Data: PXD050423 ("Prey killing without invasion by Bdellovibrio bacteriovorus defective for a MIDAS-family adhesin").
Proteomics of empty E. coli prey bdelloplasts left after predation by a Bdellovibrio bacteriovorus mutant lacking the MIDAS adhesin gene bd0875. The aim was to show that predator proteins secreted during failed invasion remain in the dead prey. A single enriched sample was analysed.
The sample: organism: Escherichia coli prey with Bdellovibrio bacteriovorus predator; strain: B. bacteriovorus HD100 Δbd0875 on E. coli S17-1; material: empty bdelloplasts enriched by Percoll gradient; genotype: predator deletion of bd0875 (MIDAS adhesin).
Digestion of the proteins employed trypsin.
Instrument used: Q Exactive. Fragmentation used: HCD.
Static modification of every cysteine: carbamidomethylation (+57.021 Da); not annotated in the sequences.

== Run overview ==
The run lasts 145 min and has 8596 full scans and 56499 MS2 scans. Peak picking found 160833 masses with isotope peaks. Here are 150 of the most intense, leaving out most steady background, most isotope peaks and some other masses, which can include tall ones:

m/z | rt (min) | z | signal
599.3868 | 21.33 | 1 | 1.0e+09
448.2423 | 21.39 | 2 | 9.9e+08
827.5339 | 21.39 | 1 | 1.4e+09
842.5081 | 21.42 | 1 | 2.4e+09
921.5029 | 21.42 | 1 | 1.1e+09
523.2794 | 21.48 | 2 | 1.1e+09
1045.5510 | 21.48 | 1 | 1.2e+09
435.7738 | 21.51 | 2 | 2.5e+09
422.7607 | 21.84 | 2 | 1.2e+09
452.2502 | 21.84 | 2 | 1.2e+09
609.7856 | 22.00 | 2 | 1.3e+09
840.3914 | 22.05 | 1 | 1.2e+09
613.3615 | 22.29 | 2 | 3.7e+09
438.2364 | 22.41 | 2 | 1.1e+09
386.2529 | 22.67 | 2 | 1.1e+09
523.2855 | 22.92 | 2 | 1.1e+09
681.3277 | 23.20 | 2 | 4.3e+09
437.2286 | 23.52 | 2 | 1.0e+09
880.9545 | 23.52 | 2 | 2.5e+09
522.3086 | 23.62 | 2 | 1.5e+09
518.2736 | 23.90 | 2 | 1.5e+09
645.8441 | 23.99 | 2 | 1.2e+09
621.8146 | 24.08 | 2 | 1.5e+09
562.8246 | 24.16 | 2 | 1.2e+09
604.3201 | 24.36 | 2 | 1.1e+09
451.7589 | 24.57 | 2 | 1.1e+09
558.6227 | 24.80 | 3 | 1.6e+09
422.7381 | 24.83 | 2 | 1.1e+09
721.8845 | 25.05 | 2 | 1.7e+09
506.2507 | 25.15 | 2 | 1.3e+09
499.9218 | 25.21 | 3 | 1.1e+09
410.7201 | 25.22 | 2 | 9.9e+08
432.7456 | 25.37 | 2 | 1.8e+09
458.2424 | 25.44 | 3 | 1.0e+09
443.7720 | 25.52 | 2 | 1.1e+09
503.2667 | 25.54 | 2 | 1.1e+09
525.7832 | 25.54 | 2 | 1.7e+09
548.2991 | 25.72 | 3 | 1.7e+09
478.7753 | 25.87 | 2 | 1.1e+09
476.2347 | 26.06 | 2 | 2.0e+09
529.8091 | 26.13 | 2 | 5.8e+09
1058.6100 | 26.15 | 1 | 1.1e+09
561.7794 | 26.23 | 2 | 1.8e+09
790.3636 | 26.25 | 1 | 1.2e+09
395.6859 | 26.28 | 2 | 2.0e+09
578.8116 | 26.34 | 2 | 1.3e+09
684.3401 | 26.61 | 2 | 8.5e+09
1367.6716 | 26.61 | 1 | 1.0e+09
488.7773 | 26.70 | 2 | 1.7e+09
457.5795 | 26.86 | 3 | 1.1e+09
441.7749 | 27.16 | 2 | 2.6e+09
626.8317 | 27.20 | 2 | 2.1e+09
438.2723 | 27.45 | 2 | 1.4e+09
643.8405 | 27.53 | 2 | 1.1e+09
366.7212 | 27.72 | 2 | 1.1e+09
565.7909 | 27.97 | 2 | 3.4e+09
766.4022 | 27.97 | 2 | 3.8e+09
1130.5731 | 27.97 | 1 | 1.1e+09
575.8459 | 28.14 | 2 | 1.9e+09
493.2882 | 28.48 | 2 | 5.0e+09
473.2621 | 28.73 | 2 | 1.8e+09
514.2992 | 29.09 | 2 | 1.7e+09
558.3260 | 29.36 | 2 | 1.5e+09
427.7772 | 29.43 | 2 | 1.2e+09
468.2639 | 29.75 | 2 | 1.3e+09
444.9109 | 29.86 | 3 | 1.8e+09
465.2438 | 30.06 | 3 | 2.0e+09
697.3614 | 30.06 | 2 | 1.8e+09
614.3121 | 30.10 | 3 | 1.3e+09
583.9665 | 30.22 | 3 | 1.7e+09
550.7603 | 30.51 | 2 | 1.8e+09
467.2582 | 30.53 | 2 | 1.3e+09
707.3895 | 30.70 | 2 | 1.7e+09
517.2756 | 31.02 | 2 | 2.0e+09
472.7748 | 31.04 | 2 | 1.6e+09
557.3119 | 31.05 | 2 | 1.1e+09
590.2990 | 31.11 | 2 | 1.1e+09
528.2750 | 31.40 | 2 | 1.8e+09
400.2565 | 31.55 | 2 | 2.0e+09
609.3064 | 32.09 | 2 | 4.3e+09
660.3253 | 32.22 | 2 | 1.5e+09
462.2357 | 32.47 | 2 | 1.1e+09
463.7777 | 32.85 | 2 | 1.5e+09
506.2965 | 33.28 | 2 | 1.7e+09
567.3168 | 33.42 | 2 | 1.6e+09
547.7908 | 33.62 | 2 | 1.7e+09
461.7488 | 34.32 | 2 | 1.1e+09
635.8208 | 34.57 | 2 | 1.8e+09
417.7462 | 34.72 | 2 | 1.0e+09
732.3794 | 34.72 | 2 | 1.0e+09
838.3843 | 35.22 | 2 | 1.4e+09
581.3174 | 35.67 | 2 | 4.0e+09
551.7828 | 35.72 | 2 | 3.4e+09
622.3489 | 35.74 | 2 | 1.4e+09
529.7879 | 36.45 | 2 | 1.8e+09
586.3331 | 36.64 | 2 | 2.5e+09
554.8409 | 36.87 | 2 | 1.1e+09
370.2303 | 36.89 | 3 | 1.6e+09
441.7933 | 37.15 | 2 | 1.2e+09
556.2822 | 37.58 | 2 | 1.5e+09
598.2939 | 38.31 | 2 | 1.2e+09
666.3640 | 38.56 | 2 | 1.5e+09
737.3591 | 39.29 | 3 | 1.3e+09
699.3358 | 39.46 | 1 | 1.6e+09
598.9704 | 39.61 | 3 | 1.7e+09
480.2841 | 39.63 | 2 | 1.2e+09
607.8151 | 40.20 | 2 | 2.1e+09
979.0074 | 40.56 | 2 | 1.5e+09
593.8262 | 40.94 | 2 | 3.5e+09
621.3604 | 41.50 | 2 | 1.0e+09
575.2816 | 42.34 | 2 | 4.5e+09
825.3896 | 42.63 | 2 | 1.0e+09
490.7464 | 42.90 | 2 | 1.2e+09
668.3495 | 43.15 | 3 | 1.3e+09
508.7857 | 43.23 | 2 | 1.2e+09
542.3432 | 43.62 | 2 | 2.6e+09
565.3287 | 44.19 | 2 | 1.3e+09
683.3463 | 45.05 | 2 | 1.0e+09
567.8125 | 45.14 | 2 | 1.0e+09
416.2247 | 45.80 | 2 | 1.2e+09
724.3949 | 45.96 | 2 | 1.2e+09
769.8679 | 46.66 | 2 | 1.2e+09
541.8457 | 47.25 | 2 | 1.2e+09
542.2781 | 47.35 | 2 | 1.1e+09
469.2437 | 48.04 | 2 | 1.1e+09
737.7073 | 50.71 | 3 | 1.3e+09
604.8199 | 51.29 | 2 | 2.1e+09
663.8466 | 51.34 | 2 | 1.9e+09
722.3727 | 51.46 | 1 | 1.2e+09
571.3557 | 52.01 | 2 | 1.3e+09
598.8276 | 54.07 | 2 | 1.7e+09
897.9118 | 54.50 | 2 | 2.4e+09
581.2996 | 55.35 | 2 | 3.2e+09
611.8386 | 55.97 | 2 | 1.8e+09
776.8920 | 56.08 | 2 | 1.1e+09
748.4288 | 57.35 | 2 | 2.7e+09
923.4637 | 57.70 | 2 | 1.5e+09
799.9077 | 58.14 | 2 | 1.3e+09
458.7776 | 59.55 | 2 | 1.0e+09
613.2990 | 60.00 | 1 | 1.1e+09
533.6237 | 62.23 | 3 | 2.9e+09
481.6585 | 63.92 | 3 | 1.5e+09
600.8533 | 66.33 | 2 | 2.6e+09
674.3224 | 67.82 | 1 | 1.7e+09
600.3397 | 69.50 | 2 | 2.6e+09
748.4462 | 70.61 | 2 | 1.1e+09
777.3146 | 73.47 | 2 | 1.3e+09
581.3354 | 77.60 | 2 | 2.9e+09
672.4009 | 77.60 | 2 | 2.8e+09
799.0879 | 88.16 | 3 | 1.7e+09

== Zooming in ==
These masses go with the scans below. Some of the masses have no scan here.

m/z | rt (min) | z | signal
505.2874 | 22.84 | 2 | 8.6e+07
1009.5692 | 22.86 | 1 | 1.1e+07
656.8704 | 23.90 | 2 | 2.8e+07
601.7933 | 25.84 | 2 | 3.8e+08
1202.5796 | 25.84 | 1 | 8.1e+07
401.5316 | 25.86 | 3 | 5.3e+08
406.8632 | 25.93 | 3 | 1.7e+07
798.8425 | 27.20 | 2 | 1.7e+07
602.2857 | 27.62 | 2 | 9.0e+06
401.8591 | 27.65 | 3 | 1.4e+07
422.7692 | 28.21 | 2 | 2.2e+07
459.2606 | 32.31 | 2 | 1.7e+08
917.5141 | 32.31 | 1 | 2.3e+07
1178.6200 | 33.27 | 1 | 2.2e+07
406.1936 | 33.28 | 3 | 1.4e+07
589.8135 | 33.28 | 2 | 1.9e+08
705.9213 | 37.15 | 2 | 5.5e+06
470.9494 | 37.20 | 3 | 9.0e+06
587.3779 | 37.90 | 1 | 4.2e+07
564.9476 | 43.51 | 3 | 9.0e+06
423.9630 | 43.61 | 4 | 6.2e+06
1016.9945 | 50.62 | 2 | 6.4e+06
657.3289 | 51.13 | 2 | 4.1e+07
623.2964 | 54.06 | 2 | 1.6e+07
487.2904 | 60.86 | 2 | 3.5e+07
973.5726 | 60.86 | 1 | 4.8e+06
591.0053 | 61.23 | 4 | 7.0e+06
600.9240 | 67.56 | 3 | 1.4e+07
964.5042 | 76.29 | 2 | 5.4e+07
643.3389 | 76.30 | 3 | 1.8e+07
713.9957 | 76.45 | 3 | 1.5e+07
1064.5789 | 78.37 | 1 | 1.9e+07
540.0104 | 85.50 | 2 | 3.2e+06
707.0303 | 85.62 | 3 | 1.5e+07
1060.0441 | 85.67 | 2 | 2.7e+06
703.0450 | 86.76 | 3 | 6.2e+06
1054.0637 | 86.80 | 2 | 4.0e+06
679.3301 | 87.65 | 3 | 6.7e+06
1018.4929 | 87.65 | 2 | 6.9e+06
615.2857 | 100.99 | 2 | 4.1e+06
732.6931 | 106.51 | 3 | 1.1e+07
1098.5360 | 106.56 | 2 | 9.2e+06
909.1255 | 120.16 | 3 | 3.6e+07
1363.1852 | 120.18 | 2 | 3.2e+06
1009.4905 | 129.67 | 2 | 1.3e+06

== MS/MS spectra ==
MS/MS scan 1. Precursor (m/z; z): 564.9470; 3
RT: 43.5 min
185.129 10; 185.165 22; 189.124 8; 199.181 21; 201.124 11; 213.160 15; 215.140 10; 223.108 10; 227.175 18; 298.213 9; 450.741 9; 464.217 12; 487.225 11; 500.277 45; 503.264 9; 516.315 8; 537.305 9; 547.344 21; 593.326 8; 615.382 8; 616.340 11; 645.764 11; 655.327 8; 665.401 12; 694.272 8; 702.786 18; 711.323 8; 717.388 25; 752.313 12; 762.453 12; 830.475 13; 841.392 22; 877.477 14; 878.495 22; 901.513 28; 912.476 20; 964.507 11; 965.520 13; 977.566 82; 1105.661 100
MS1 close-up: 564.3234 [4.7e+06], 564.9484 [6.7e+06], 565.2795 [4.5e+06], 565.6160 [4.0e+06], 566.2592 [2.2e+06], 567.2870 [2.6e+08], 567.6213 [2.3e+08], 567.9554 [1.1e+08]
Annotation: 593.33 is y5
Best match: VALAENDLHVPTFTK, carrying a calcium ion in place of two protons (+37.947 Da) at an undetermined site (40%)

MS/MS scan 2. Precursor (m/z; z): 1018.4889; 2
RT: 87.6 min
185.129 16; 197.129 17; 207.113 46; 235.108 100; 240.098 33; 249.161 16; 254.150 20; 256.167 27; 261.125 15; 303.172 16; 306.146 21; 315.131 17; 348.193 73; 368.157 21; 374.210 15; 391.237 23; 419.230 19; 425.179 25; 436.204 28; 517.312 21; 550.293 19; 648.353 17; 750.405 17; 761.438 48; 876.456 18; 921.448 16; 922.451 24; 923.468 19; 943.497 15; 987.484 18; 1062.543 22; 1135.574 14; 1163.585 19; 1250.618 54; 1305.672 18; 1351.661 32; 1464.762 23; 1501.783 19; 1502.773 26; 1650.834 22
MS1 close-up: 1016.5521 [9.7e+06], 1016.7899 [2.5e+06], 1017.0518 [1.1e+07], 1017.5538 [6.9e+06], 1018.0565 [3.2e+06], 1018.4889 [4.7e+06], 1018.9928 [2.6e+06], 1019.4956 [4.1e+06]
Annotation: 517.31 is y4, 648.35 is y5 +M, 761.44 is y6 +L, 876.46 is y7 +D, 1062.54 is y8 +W, 1163.59 is y9 +T, 1250.62 is y10 +S, 1351.66 is y11 +T, 1464.76 is y12 +L, 1650.83 is y14 +GE, 240.10 is b2-H2O, 368.16 is b3-H2O, 425.18 is b4-H2O, 315.13 is internal-QGE
Best match: EQQGELTSTWDLMLQTR (99%)

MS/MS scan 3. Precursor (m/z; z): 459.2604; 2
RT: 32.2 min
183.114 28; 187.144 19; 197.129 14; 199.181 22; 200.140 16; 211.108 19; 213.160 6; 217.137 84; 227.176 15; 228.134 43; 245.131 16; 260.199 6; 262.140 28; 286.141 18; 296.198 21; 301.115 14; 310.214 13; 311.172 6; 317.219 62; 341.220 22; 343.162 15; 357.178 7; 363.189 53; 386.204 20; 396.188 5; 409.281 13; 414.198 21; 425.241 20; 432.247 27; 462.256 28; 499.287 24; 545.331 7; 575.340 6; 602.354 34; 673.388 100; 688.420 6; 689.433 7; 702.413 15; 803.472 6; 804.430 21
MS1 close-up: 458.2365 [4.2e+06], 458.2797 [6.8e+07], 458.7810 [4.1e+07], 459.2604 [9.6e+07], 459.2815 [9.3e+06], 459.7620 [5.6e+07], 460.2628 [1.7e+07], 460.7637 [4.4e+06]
Annotation: 260.20 is y2 +IK, 317.22 is y3 +G, 432.25 is y4 +D, 545.33 is y5 +L, 602.35 is y6 +G, 673.39 is y7 +A, 804.43 is y8 +M, 245.13 is b2 +LM, 217.14 is a2, 286.14 is internal-GLD, 343.16 is internal-GLDG, 357.18 is internal-AGLD
Best match: LMAGLDGIK (99%)

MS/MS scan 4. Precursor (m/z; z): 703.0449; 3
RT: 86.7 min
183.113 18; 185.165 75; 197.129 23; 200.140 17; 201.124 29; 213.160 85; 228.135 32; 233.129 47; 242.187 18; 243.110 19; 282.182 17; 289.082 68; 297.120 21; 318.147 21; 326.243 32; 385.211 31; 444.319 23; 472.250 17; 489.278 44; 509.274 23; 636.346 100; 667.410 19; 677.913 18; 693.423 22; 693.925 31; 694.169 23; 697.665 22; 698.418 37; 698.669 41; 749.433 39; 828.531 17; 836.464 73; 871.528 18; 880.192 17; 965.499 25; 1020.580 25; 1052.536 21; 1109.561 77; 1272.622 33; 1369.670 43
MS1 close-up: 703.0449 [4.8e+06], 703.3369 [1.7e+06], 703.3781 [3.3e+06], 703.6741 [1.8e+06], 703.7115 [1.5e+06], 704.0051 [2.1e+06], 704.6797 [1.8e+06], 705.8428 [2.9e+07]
Annotation: 489.28 is y4, 636.35 is y5 +F, 749.43 is y6 +L, 836.46 is y7 +S, 965.50 is y8 +E, 1052.54 is y9 +S, 1109.56 is y10 +G, 1272.62 is y11 +Y, 1369.67 is y12 +P, 213.16 is b2 +IV, 326.24 is b3 +I, 667.41 is b7, 472.25 is y4-NH3, 185.17 is a2, 183.11 is internal-SL-H2O, 201.12 is internal-SL, 243.11 is internal-ANG, 318.15 is internal-PYG
Best match: IVIVANGAPYGSESLFNSLR (99%)

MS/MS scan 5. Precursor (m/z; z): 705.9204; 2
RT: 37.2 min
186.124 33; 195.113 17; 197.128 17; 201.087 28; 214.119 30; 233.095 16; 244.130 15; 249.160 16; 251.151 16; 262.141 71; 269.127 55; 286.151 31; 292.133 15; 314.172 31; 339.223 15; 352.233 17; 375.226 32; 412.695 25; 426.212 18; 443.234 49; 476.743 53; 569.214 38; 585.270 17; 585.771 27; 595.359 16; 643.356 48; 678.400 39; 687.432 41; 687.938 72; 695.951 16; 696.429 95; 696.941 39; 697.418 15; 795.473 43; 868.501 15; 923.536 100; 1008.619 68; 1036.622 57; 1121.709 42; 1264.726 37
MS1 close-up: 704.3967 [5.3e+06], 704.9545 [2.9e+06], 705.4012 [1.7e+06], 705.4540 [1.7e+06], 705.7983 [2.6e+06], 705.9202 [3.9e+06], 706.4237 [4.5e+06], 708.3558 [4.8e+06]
Annotation: 262.14 is y2 +DK, 375.23 is y3 +L, 286.15 is b2 +ER, 595.36 is b5 +PVL, 795.47 is b7 +TV, 923.54 is b8 +Q, 1036.62 is b9 +L, 1264.73 is b11 +LD, 244.13 is y2-H2O, 269.13 is b2-NH3, 678.40 is b6-H2O, 1008.62 is a9, 697.42 is precursor-NH3^2
Best match: ERPVLTVQLLDK (99%)

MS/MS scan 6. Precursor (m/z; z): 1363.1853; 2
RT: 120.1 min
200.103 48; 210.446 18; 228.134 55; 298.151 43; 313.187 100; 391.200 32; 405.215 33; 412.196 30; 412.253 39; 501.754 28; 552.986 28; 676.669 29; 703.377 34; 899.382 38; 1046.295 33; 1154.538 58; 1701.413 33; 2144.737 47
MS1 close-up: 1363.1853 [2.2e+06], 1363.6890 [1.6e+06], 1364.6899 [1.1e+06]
Annotation: 298.15 is y3 +HAA, 412.20 is y5 +GG, 899.38 is y9, 1154.54 is y12 +GVV, 313.19 is b3 +IAQ, 412.25 is b4 +V, 703.38 is b6 +QY, 200.10 is internal-AQ, 228.13 is internal-QV, 391.20 is internal-VQY, 405.22 is internal-QYL
Best match: IAQVQYLVDGLEEIGVVCQQAGGHAA (90%)

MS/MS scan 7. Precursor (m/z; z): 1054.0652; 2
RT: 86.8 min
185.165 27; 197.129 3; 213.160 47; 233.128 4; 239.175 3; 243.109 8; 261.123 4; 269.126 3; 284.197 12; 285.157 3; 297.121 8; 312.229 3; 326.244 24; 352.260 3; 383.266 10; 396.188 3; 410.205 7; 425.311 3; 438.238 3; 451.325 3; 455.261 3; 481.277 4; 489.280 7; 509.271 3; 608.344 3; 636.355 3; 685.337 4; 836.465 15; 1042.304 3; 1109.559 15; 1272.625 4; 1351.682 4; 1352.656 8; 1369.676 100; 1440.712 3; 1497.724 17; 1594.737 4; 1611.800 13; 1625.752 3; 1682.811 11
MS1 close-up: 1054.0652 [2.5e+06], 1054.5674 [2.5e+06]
Same neutral mass as scan 4, at another charge and at about the same time. The peaks in common include that scan's b2, b3, y4, y5, y7, y10, y11 and y12.
Annotation: 489.28 is y4, 636.36 is y5 +F, 836.47 is y7 +SL, 1109.56 is y10 +GSE, 1272.63 is y11 +Y, 1369.68 is y12 +P, 685.34 is y12^2, 1440.71 is y13 +A, 1497.72 is y14 +G, 1611.80 is y15 +N, 1682.81 is y16 +A, 213.16 is b2 +IV, 326.24 is b3 +I, 425.31 is b4 +V, 1351.68 is y12-H2O, 1352.66 is y12-NH3, 1594.74 is y15-NH3, 185.17 is a2, 233.13 is internal-PY-CO, 243.11 is internal-ANG, 261.12 is internal-PY, 284.20 is internal-IVA, 285.16 is internal-VAN, 312.23 is internal-VIV, 383.27 is internal-VIVA
Best match: IVIVANGAPYGSESLFNSLR (99%)

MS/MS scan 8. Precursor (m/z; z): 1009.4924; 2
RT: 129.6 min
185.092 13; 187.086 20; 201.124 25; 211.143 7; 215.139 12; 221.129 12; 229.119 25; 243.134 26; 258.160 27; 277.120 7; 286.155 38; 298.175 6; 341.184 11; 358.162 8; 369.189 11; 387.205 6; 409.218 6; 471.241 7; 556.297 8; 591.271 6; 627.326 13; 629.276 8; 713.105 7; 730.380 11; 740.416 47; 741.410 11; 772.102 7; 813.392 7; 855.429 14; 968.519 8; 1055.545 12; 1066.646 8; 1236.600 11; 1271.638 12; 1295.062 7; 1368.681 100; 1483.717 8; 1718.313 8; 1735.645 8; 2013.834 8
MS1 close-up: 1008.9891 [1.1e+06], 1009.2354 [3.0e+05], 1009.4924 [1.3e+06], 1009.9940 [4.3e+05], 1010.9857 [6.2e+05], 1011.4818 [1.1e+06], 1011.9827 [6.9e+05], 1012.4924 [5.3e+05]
Annotation: 409.22 is y3 +FSR, 556.30 is y4 +F, 627.33 is y5 +A, 740.42 is y6 +I, 855.43 is y7 +D, 968.52 is y8 +I, 1055.55 is y9 +S, 1271.64 is y11 +SE, 1368.68 is y12 +P, 1483.72 is y13 +D, 286.16 is b2 +VW, 387.21 is b3 +T, 369.19 is b3-H2O, 258.16 is a2, 185.09 is internal-PS, 201.12 is internal-SI, 229.12 is internal-ID, 629.28 is internal-PSESID
Best match: VWTFDPSESIDIAFFSR picked at isotope +1 (99%)

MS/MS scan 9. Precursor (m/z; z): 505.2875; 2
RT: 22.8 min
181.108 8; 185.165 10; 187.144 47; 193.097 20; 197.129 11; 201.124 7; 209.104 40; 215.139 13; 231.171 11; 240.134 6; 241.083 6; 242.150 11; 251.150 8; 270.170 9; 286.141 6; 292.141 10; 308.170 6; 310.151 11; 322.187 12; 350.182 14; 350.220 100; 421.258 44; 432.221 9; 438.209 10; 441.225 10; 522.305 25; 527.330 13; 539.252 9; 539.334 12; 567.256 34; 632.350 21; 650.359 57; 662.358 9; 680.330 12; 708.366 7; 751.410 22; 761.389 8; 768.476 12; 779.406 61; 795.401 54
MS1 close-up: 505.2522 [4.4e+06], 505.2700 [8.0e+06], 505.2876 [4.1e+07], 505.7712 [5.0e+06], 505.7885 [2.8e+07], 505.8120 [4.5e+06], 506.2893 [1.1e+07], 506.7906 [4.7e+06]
Annotation: 231.17 is y2 +LV, 350.22 is b3 +VLH, 421.26 is b4 +A, 522.31 is b5 +T, 650.36 is b6 +Q, 779.41 is b7 +E, 632.35 is b6-H2O, 761.39 is b7-H2O, 185.17 is a2, 751.41 is a7, 181.11 is internal-HA-CO, 209.10 is internal-HA, 251.15 is internal-LH, 292.14 is internal-HAT-H2O, 310.15 is internal-HAT, 322.19 is internal-LHA, 438.21 is internal-HATQ
Best match: VLHATQELV (98%)

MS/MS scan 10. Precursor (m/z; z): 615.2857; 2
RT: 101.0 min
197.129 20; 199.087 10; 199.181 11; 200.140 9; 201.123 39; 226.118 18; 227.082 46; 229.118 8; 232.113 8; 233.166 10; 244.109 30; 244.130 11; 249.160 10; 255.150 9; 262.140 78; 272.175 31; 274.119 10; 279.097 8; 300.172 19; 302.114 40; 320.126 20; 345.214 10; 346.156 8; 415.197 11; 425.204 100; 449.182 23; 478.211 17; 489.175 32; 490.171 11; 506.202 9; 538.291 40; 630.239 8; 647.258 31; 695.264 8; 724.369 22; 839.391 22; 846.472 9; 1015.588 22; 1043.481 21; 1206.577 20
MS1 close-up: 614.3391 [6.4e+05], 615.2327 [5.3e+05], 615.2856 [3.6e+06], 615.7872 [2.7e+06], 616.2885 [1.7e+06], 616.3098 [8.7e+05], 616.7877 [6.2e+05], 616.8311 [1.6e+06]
Annotation: 262.14 is y2 +DK, 425.20 is y3 +Y, 538.29 is y4 +L, 724.37 is y5 +W, 839.39 is y6 +D, 1043.48 is y8 +GF, 244.11 is b2 +WG, 506.20 is b4 +FD, 244.13 is y2-H2O, 478.21 is a4, 320.13 is internal-GFD, 415.20 is internal-DWL, 449.18 is internal-FDW
Best match: WGFDWLYDK (99%)

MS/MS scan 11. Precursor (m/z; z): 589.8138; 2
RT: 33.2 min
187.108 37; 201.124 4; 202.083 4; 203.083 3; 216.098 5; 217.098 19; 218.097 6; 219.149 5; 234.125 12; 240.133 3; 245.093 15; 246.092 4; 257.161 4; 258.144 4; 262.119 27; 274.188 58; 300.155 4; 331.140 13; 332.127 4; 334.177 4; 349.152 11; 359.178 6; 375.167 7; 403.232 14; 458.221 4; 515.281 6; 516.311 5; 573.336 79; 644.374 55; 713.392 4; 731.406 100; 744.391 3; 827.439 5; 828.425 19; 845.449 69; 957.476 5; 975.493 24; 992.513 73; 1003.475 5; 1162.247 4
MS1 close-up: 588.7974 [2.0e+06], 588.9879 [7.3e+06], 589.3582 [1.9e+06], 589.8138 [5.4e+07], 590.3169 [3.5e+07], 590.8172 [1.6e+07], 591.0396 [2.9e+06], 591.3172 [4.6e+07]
Annotation: 274.19 is y2 +VR, 403.23 is y3 +E, 516.31 is y4 +L, 573.34 is y5 +G, 644.37 is y6 +A, 731.41 is y7 +S, 845.45 is y8 +N, 992.51 is y9 +F, 187.11 is b2 +SV, 334.18 is b3 +F, 257.16 is y2-NH3, 713.39 is y7-H2O, 827.44 is y8-H2O, 828.43 is y8-NH3, 975.49 is y9-NH3, 202.08 is internal-NS, 216.10 is internal-SAG, 234.13 is internal-FN-CO, 262.12 is internal-FN, 300.16 is internal-GLE, 331.14 is internal-FNS-H2O, 349.15 is internal-FNS
Best match: SVFNSAGLEVR (99%)

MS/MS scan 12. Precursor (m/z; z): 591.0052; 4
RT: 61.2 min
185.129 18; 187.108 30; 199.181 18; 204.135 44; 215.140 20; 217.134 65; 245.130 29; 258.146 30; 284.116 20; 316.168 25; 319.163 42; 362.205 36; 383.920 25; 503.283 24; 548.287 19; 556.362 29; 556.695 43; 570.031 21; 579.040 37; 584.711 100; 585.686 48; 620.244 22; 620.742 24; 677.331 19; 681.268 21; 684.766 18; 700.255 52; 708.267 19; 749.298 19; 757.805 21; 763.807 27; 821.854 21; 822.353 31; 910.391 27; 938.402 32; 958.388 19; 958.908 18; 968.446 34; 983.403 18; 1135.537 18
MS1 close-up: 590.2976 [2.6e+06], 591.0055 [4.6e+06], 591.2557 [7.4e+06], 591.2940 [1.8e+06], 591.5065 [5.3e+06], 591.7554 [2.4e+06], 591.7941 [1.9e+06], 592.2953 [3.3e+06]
Annotation: 362.21 is y3 +SQK, 548.29 is y4 +W, 677.33 is y5 +E, 821.85 is y12^2, 258.15 is y2-NH3, 763.81 is y11-NH3^2, 822.35 is y12^2 iso1
Best match: TAICGTDVHIYNWDEWSQK plus a calcium ion in place of two protons (+37.947 Da), site not determined (40%)

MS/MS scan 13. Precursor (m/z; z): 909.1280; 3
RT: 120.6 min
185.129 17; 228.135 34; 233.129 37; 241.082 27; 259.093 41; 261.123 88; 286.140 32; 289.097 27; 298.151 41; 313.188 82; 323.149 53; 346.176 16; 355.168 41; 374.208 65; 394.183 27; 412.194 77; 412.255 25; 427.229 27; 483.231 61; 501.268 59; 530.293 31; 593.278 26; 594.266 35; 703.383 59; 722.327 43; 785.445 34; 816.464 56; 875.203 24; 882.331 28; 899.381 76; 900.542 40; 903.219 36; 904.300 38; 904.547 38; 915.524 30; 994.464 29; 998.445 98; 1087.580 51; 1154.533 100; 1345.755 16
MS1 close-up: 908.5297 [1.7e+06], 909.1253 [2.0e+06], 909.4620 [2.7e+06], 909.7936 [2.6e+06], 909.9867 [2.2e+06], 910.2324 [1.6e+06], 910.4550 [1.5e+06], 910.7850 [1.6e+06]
Same neutral mass as scan 6, at another charge. Shared peaks include that scan's b3, b4, b6, y3, y5, y9 and y12.
Annotation: 298.15 is y3 +HAA, 355.17 is y4 +G, 412.19 is y5 +G, 483.23 is y6 +A, 899.38 is y9 +CQQ, 998.45 is y10 +V, 1154.53 is y12 +GV, 185.13 is b2 +IA, 313.19 is b3 +Q, 412.26 is b4 +V, 703.38 is b6 +QY, 816.46 is b7 +L, 915.52 is b8 +V, 1087.58 is b10 +DG, 594.27 is y7-NH3, 722.33 is y8-NH3, 228.14 is internal-QV, 241.08 is internal-EE-H2O, 259.09 is internal-EE, 286.14 is internal-DGL, 289.10 is internal-CQ, 323.15 is internal-AGGH, 427.23 is internal-AQVQ
Best match: IAQVQYLVDGLEEIGVVCQQAGGHAA (99%)

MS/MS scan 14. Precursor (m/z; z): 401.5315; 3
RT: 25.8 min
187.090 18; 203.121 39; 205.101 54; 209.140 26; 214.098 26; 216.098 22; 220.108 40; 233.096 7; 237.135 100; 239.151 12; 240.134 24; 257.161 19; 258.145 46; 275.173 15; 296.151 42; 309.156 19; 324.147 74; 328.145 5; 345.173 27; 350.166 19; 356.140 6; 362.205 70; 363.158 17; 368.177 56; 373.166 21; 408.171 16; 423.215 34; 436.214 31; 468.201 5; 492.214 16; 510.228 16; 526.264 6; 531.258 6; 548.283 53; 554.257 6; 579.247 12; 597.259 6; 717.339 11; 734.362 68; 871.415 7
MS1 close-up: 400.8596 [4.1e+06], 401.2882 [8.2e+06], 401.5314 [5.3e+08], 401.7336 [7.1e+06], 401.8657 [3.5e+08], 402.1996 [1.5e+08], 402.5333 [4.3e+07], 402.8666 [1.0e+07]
Annotation: 275.17 is y2 +QK, 362.21 is y3 +S, 548.28 is y4 +W, 734.36 is y5 +W, 871.42 is y6 +H, 436.21 is y6^2, 233.10 is b2 +TM, 257.16 is y2-H2O, 258.15 is y2-NH3, 345.17 is y3-NH3, 531.26 is y4-NH3, 717.34 is y5-NH3, 205.10 is a2, 368.18 is internal-MVH, 423.22 is internal-VHW, 510.23 is internal-HWW, 554.26 is internal-MVHW, 597.26 is internal-HWWS
Best match: TMVHWWSQK (99%)

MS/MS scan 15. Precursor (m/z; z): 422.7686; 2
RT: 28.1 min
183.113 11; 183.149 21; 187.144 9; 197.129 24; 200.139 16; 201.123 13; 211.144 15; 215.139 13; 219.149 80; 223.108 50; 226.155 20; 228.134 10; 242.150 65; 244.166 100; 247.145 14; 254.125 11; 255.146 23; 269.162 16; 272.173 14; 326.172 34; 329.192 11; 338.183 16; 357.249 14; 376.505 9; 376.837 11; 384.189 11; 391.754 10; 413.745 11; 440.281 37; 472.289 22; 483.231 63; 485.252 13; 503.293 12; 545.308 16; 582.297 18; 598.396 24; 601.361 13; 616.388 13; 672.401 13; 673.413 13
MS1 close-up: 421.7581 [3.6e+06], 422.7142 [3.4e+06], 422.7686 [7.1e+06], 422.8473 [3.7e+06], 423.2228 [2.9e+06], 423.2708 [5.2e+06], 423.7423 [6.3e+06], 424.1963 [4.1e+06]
Annotation: no ion series assigned
Best match: unassigned

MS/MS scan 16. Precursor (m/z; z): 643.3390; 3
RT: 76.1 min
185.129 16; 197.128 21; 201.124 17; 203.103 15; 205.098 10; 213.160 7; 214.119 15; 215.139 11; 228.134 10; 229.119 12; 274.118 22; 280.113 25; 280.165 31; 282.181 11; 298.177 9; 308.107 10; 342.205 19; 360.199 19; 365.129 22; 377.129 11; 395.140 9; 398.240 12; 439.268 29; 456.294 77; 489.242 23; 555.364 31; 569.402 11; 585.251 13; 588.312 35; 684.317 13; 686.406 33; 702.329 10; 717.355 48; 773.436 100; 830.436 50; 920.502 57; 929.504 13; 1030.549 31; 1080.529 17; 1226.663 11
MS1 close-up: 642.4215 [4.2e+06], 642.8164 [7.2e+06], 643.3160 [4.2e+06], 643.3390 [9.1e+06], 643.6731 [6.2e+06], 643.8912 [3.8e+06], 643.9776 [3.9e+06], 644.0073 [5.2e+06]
Annotation: 360.20 is y3 +ANR, 489.24 is y4 +E, 588.31 is y5 +V, 717.36 is y6 +E, 830.44 is y7 +I, 929.50 is y8 +V, 1030.55 is y9 +T, 1226.66 is y11 +PV, 702.33 is b7, 684.32 is b7-H2O, 203.10 is a2, 280.17 is internal-SIP-H2O, 298.18 is internal-SIP, 342.21 is internal-VIE
Best match: TEDGVSIPVTVIEVEANR (90%)

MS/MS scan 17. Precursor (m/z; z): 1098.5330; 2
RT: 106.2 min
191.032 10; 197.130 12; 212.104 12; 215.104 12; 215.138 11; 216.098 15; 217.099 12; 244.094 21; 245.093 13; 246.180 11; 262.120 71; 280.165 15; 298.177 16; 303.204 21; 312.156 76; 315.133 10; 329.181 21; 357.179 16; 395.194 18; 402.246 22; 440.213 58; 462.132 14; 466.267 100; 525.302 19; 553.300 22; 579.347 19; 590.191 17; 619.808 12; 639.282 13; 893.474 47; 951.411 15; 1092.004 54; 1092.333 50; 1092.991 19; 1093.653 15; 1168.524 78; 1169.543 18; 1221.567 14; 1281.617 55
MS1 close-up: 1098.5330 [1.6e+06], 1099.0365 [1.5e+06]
Annotation: 246.18 is y2 +VK, 303.20 is y3 +G, 466.27 is y4 +Y, 579.35 is y5 +I, 893.47 is y8 +GEQ, 1168.52 is y10 +CD, 1281.62 is y11 +L, 262.12 is b2 +FN, 245.09 is b2-NH3, 280.17 is internal-TPV-H2O, 298.18 is internal-TPV, 312.16 is internal-PVD, 357.18 is internal-DQL, 440.21 is internal-PVDQ, 462.13 is internal-CDGE, 553.30 is internal-PVDQL
Best match: FNTPVDQLLCDGEQIYGVK (90%)

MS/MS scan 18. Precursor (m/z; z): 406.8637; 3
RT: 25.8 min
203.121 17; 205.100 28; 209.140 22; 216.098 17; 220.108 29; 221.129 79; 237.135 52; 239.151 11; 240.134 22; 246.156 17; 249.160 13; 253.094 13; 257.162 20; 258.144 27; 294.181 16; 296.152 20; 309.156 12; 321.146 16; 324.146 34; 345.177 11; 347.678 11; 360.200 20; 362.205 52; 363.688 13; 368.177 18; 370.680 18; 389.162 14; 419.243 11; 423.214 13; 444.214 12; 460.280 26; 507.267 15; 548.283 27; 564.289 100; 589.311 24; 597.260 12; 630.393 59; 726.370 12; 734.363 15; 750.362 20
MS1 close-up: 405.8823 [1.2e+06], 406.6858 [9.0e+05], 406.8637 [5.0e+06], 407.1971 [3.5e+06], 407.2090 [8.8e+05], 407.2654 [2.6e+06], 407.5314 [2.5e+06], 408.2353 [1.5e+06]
Compared with scan 14, the neutral mass is about 16.00 Da heavier. Shared peaks include scan 14's y3, y4 and y5.
Annotation: 362.21 is y3 +SQK, 548.28 is y4 +W, 734.36 is y5 +W, 257.16 is y2-H2O, 258.14 is y2-NH3, 345.18 is y3-NH3
Best match: TM[Oxidation]VHWWSQK (75%); or TMVHW[Oxidation]WSQK (10%); or TMVH[Oxidation]WWSQK (5%)

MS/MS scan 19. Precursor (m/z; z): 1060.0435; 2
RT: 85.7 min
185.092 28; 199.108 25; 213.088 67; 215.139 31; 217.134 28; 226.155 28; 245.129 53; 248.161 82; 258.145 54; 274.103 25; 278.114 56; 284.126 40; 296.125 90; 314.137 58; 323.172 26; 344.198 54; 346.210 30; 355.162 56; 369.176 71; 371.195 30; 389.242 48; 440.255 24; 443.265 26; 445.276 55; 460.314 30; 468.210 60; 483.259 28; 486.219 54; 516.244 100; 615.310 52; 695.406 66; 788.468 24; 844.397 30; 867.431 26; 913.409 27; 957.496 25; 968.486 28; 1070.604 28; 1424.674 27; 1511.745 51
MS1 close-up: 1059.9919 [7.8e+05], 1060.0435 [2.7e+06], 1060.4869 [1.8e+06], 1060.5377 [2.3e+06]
Annotation: 248.16 is y2 +TK, 460.31 is y4 +VI, 1424.67 is y12, 226.16 is b2 +KP, 483.26 is b5 +DAA, 695.41 is b7 +LV, 957.50 is b9 +DF, 1070.60 is b10 +L, 516.24 is y9-H2O^2, 323.17 is b3-H2O, 284.13 is internal-PDA, 355.16 is internal-PDAA, 371.20 is internal-DAAL
Best match: KPDAALVDFLCENADVITK (90%)

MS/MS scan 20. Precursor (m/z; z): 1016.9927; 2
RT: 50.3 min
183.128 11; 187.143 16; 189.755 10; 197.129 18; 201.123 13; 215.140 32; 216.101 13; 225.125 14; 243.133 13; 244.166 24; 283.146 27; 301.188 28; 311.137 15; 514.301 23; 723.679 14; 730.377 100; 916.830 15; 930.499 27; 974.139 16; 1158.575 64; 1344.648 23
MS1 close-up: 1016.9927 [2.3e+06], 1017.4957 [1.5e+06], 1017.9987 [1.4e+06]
Annotation: 244.17 is y2 +PK, 301.19 is y3 +G, 514.30 is y5 +NV, 730.38 is y7 +SE, 930.50 is y9 +SI, 1158.58 is y12 +GGN, 1344.65 is y13 +W, 215.14 is b2 +LT, 197.13 is b2-H2O, 187.14 is a2, 201.12 is internal-SI
Best match: LTLGCGSWGGNSISENVGPK (90%)

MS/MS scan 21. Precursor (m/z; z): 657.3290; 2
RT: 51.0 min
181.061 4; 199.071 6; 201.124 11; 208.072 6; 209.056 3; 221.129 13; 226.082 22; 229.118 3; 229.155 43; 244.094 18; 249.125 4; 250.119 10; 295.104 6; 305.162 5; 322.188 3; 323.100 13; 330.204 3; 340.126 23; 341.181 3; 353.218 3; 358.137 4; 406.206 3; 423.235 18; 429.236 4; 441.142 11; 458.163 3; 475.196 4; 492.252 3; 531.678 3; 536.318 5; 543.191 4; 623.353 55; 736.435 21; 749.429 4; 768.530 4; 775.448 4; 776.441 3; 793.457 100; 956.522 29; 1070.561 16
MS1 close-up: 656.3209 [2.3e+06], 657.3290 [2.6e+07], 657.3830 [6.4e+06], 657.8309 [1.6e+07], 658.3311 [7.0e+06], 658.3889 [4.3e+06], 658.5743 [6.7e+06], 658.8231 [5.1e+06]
Annotation: 322.19 is y2 +FR, 423.24 is y3 +T, 536.32 is y4 +I, 623.35 is y5 +S, 736.44 is y6 +L, 793.46 is y7 +G, 956.52 is y8 +Y, 1070.56 is y9 +N, 244.09 is b2 +EN, 358.14 is b3 +N, 305.16 is y2-NH3, 406.21 is y3-NH3, 775.45 is y7-H2O, 226.08 is b2-H2O, 340.13 is b3-H2O, 201.12 is internal-LS, 221.13 is internal-TF-CO, 249.13 is internal-TF
Best match: ENNYGLSITFR (99%)

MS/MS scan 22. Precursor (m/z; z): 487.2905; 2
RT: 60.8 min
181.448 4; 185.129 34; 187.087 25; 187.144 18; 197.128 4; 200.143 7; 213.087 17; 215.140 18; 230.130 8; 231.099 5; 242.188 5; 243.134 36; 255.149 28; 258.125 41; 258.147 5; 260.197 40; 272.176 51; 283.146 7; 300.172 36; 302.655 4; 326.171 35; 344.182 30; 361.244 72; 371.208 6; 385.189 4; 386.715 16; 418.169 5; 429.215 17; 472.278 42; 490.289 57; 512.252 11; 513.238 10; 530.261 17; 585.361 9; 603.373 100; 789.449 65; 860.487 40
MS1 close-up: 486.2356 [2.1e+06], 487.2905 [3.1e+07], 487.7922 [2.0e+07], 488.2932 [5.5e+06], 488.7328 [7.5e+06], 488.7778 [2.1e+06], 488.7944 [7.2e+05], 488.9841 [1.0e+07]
Annotation: 260.20 is y2 +LK, 361.24 is y3 +T, 490.29 is y4 +E, 603.37 is y5 +L, 789.45 is y6 +W, 860.49 is y7 +A, 185.13 is b2 +LA, 371.21 is b3 +W, 242.19 is y2-H2O, 472.28 is y4-H2O, 585.36 is y5-H2O, 386.72 is y6-NH3^2, 187.14 is internal-TL-CO, 197.13 is internal-TL-H2O, 213.09 is internal-ET-H2O, 215.14 is internal-TL, 230.13 is internal-AW-CO, 231.10 is internal-ET, 243.13 is internal-LE, 258.13 is internal-AW, 272.18 is internal-WL-CO, 300.17 is internal-WL, 326.17 is internal-LET-H2O, 344.18 is internal-LET, 429.22 is internal-WLE, 530.26 is internal-WLET
Best match: LAWLETLK (99%)

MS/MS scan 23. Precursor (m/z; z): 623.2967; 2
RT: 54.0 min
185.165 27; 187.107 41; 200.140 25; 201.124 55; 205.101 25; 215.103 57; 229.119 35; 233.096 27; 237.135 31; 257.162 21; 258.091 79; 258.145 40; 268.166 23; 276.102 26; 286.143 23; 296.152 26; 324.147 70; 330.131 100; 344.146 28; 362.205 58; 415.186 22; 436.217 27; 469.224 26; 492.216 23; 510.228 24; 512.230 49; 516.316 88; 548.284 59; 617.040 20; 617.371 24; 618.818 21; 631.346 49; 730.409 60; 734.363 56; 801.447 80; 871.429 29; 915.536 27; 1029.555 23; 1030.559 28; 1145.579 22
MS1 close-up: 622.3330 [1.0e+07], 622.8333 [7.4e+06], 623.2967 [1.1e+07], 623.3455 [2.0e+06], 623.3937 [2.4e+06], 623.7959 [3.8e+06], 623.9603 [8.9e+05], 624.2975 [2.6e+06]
Relative to scan 14, the neutral mass is about 43.01 Da heavier. Recurring here: scan 14's y3, y4, y5, y6 and y6^2. Shifted by that mass: that scan's b2 to 276.10.
Annotation: 362.21 is y3 +SQK, 548.28 is y4 +W, 734.36 is y5 +W, 871.43 is y6 +H, 436.22 is y6^2, 276.10 is b2 +[Carbamyl]-TM, 512.23 is b4 +VH, 257.16 is y2-H2O, 258.15 is y2-NH3, 258.09 is b2-H2O, 510.23 is internal-HWW
Best match: [Carbamyl]-TMVHWWSQK (85%)

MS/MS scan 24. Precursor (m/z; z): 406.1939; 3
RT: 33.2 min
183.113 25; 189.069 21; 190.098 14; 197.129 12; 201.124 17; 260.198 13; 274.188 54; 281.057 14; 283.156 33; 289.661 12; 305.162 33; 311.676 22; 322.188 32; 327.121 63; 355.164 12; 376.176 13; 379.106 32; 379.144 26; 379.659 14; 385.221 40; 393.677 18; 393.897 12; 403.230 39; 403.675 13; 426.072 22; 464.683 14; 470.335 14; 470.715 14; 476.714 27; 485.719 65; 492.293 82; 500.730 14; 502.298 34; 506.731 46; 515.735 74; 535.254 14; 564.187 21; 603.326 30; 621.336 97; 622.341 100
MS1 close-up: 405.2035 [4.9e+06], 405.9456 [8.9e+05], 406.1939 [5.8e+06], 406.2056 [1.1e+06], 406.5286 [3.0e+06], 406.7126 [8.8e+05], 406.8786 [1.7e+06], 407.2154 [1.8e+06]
Annotation: no ion series assigned
Best match: unknown

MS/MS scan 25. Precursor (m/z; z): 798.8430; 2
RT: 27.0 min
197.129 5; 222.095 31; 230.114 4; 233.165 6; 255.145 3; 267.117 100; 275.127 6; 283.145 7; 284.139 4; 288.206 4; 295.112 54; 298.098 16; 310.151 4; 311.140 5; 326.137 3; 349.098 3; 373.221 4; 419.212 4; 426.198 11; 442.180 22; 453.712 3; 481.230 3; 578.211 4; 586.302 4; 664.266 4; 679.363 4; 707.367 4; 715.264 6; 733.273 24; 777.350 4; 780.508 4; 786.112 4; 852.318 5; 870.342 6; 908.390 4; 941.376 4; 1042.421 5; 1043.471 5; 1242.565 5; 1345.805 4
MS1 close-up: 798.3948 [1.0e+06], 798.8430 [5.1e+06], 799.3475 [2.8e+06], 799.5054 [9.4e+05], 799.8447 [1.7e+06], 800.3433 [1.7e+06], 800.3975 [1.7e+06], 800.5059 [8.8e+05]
Annotation: 733.27 is y7, 870.34 is y8 +H, 941.38 is y9 +A, 1042.42 is y10 +T, 295.11 is b2 +MY, 442.18 is b3 +F, 230.11 is y3-H2O, 578.21 is y6-H2O, 715.26 is y7-H2O, 852.32 is y8-H2O, 267.12 is a2, 275.13 is internal-HH, 283.15 is internal-YF-CO, 298.10 is internal-HC, 310.15 is internal-TAH, 311.14 is internal-YF, 349.10 is internal-CGM
Best match: MYFLTAHHCGMGTA (90%)

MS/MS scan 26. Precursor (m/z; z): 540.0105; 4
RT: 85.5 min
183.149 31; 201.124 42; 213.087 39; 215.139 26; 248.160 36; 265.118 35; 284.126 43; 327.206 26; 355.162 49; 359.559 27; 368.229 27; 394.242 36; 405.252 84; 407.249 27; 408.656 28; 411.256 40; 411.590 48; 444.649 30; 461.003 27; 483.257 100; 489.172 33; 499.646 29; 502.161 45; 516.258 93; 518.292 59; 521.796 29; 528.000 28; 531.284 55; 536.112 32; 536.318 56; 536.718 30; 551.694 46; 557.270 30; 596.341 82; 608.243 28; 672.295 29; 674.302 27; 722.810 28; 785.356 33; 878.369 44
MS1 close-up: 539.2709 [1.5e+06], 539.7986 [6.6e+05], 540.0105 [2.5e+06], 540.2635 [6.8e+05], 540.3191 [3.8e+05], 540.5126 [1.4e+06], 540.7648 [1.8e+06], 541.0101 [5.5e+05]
Annotation: 248.16 is y2 +TK, 674.30 is y11^2, 483.26 is b5, 596.34 is b6 +L, 722.81 is y12-H2O^2
Best match: KPDAALVDFLCENADVITK with a calcium ion in place of two protons (+37.947 Da); the site is not settled (40%)

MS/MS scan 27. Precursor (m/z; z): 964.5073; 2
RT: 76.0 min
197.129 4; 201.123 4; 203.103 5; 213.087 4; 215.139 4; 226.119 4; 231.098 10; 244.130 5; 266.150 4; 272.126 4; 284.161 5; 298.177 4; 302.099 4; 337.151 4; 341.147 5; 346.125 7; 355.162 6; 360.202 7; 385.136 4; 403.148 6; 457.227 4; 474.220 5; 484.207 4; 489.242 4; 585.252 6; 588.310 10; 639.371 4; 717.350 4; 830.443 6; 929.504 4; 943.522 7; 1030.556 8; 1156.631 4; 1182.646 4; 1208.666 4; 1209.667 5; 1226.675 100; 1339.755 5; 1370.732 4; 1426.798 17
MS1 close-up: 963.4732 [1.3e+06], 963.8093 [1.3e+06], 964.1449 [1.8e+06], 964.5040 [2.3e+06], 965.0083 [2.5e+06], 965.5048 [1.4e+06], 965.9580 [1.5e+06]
The same neutral mass as scan 16, at another charge and at about the same time. Shared peaks include scan 16's y3, y4, y5, y6, y7, y8, y9 and y11.
Annotation: 360.20 is y3 +ANR, 489.24 is y4 +E, 588.31 is y5 +V, 717.35 is y6 +E, 830.44 is y7 +I, 929.50 is y8 +V, 1030.56 is y9 +T, 1226.68 is y11 +PV, 1339.76 is y12 +I, 1426.80 is y13 +S, 231.10 is b2 +TE, 346.13 is b3 +D, 403.15 is b4 +G, 1208.67 is y11-H2O, 1209.67 is y11-NH3, 213.09 is b2-H2O, 385.14 is b4-H2O, 484.21 is b5-H2O, 203.10 is a2, 197.13 is internal-PV, 201.12 is internal-SI, 226.12 is internal-GVS-H2O, 244.13 is internal-GVS, 272.13 is internal-DGV, 298.18 is internal-SIP, 302.10 is internal-EDG, 639.37 is internal-PVTVIE
Best match: TEDGVSIPVTVIEVEANR (99%)

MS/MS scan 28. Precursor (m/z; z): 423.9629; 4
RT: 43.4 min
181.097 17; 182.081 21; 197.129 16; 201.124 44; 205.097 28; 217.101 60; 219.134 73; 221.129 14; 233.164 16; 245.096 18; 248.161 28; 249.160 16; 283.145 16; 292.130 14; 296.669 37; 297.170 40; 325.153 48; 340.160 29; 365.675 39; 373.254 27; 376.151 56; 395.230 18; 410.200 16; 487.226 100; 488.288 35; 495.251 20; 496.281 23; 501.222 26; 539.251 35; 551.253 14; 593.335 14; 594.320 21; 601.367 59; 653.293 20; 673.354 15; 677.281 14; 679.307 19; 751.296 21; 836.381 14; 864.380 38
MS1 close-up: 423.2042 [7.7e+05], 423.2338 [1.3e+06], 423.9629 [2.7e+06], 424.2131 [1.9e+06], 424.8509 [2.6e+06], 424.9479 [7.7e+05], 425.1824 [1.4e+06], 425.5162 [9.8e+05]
Annotation: 248.16 is y2 +TK, 395.23 is y3 +F, 496.28 is y4 +T, 593.34 is y5 +P, 297.17 is y5^2, 751.30 is b7, 864.38 is b8 +L, 501.22 is b9^2 +H, 836.38 is a8
Best match: VALAENDLHVPTFTK + a calcium ion in place of two protons (+37.947 Da) (site open) (90%)

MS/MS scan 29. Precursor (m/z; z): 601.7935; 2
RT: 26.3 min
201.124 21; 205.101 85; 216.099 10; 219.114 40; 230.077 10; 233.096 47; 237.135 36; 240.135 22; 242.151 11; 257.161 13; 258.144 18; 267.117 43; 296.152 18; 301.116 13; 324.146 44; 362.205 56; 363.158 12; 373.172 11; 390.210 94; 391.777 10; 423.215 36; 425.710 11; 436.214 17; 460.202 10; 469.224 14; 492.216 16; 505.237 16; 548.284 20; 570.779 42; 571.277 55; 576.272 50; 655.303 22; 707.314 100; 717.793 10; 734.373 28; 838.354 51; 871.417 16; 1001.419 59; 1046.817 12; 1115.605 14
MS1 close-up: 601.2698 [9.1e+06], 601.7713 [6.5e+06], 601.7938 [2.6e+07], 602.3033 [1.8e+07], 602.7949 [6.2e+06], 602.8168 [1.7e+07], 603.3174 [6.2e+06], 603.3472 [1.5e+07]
Same neutral mass as scan 14, in a different charge state. Shared peaks include scan 14's b2, y3, y4, y6 and y6^2.
Annotation: 362.21 is y3 +SQK, 548.28 is y4 +W, 871.42 is y6 +HW, 436.21 is y6^2, 233.10 is b2 +TM, 469.22 is b4 +VH, 655.30 is b5 +W, 257.16 is y2-H2O, 258.14 is y2-NH3, 205.10 is a2, 423.22 is internal-VHW, 460.20 is internal-WWS
Best match: TMVHWWSQK (99%)

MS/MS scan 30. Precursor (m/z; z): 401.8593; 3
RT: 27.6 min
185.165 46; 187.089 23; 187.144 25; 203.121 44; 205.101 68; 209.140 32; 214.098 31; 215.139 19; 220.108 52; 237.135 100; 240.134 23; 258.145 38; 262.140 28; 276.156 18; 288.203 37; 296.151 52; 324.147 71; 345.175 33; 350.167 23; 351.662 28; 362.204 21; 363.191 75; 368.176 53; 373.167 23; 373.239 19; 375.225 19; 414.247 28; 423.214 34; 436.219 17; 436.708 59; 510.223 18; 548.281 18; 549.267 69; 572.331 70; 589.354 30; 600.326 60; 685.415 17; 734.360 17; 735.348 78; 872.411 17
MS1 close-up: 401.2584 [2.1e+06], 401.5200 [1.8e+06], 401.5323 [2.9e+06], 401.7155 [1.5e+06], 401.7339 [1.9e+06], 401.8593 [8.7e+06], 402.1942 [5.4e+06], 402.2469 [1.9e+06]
Against scan 14, this peptide measures about 0.98 Da heavier. Shifted by that mass: scan 14's y2 to 276.16, y3 to 363.19, y4 to 549.27, y5 to 735.35, y6 to 872.41.
Annotation: 276.16 is y2 +Q[Deamidated]K, 363.19 is y3 +S, 549.27 is y4 +W, 735.35 is y5 +W, 368.18 is y5^2, 872.41 is y6 +H, 436.71 is y6^2, 258.15 is y2-H2O, 345.18 is y3-H2O, 205.10 is a2, 423.21 is internal-VHW, 510.22 is internal-HWW
Best match: TMVHWWSQ[Deamidated]K (99%)

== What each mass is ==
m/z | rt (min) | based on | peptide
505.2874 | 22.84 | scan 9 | VLHATQELV
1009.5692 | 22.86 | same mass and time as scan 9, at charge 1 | VLHATQELV
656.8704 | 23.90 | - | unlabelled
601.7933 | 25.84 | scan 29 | TMVHWWSQK
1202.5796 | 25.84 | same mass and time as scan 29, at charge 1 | TMVHWWSQK
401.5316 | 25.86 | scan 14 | TMVHWWSQK
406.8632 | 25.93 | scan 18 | TM[Oxidation]VHWWSQK (site uncertain)
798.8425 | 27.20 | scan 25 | MYFLTAHHCGMGTA
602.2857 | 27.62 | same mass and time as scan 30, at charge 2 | TMVHWWSQ[Deamidated]K
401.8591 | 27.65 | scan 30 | TMVHWWSQ[Deamidated]K
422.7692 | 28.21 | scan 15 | unlabelled
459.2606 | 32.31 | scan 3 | LMAGLDGIK
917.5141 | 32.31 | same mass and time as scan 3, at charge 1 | LMAGLDGIK
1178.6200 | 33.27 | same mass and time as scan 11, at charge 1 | SVFNSAGLEVR
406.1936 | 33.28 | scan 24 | unlabelled
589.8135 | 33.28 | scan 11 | SVFNSAGLEVR
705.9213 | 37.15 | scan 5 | ERPVLTVQLLDK
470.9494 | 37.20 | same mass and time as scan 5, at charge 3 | ERPVLTVQLLDK
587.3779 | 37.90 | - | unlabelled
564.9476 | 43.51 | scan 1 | VALAENDLHVPTFTK with a calcium ion in place of two protons (+37.947 Da); the site is not settled (only a guess)
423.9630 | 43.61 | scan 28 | VALAENDLHVPTFTK with a calcium ion in place of two protons (+37.947 Da); the site is not settled
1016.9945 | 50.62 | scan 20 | LTLGCGSWGGNSISENVGPK
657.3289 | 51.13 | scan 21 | ENNYGLSITFR
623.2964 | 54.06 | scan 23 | [Carbamyl]-TMVHWWSQK
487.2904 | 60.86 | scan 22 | LAWLETLK
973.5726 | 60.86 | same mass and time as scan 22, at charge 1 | LAWLETLK
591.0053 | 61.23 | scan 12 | TAICGTDVHIYNWDEWSQK plus a calcium ion in place of two protons (+37.947 Da), site not determined (only a guess)
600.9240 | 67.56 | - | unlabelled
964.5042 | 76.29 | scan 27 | TEDGVSIPVTVIEVEANR
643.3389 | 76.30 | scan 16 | TEDGVSIPVTVIEVEANR
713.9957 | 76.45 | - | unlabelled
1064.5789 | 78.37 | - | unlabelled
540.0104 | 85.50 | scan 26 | KPDAALVDFLCENADVITK with a calcium ion in place of two protons (+37.947 Da) (unlocalised) (only a guess)
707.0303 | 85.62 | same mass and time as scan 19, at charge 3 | KPDAALVDFLCENADVITK
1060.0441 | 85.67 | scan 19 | KPDAALVDFLCENADVITK
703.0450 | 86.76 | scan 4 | IVIVANGAPYGSESLFNSLR
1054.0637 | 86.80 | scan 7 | IVIVANGAPYGSESLFNSLR
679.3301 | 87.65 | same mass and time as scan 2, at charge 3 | EQQGELTSTWDLMLQTR
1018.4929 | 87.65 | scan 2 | EQQGELTSTWDLMLQTR
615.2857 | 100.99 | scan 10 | WGFDWLYDK
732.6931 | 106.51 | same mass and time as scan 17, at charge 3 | FNTPVDQLLCDGEQIYGVK
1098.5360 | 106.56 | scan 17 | FNTPVDQLLCDGEQIYGVK
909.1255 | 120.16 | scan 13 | IAQVQYLVDGLEEIGVVCQQAGGHAA
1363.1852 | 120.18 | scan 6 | IAQVQYLVDGLEEIGVVCQQAGGHAA
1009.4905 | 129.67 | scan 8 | VWTFDPSESIDIAFFSR picked at isotope +1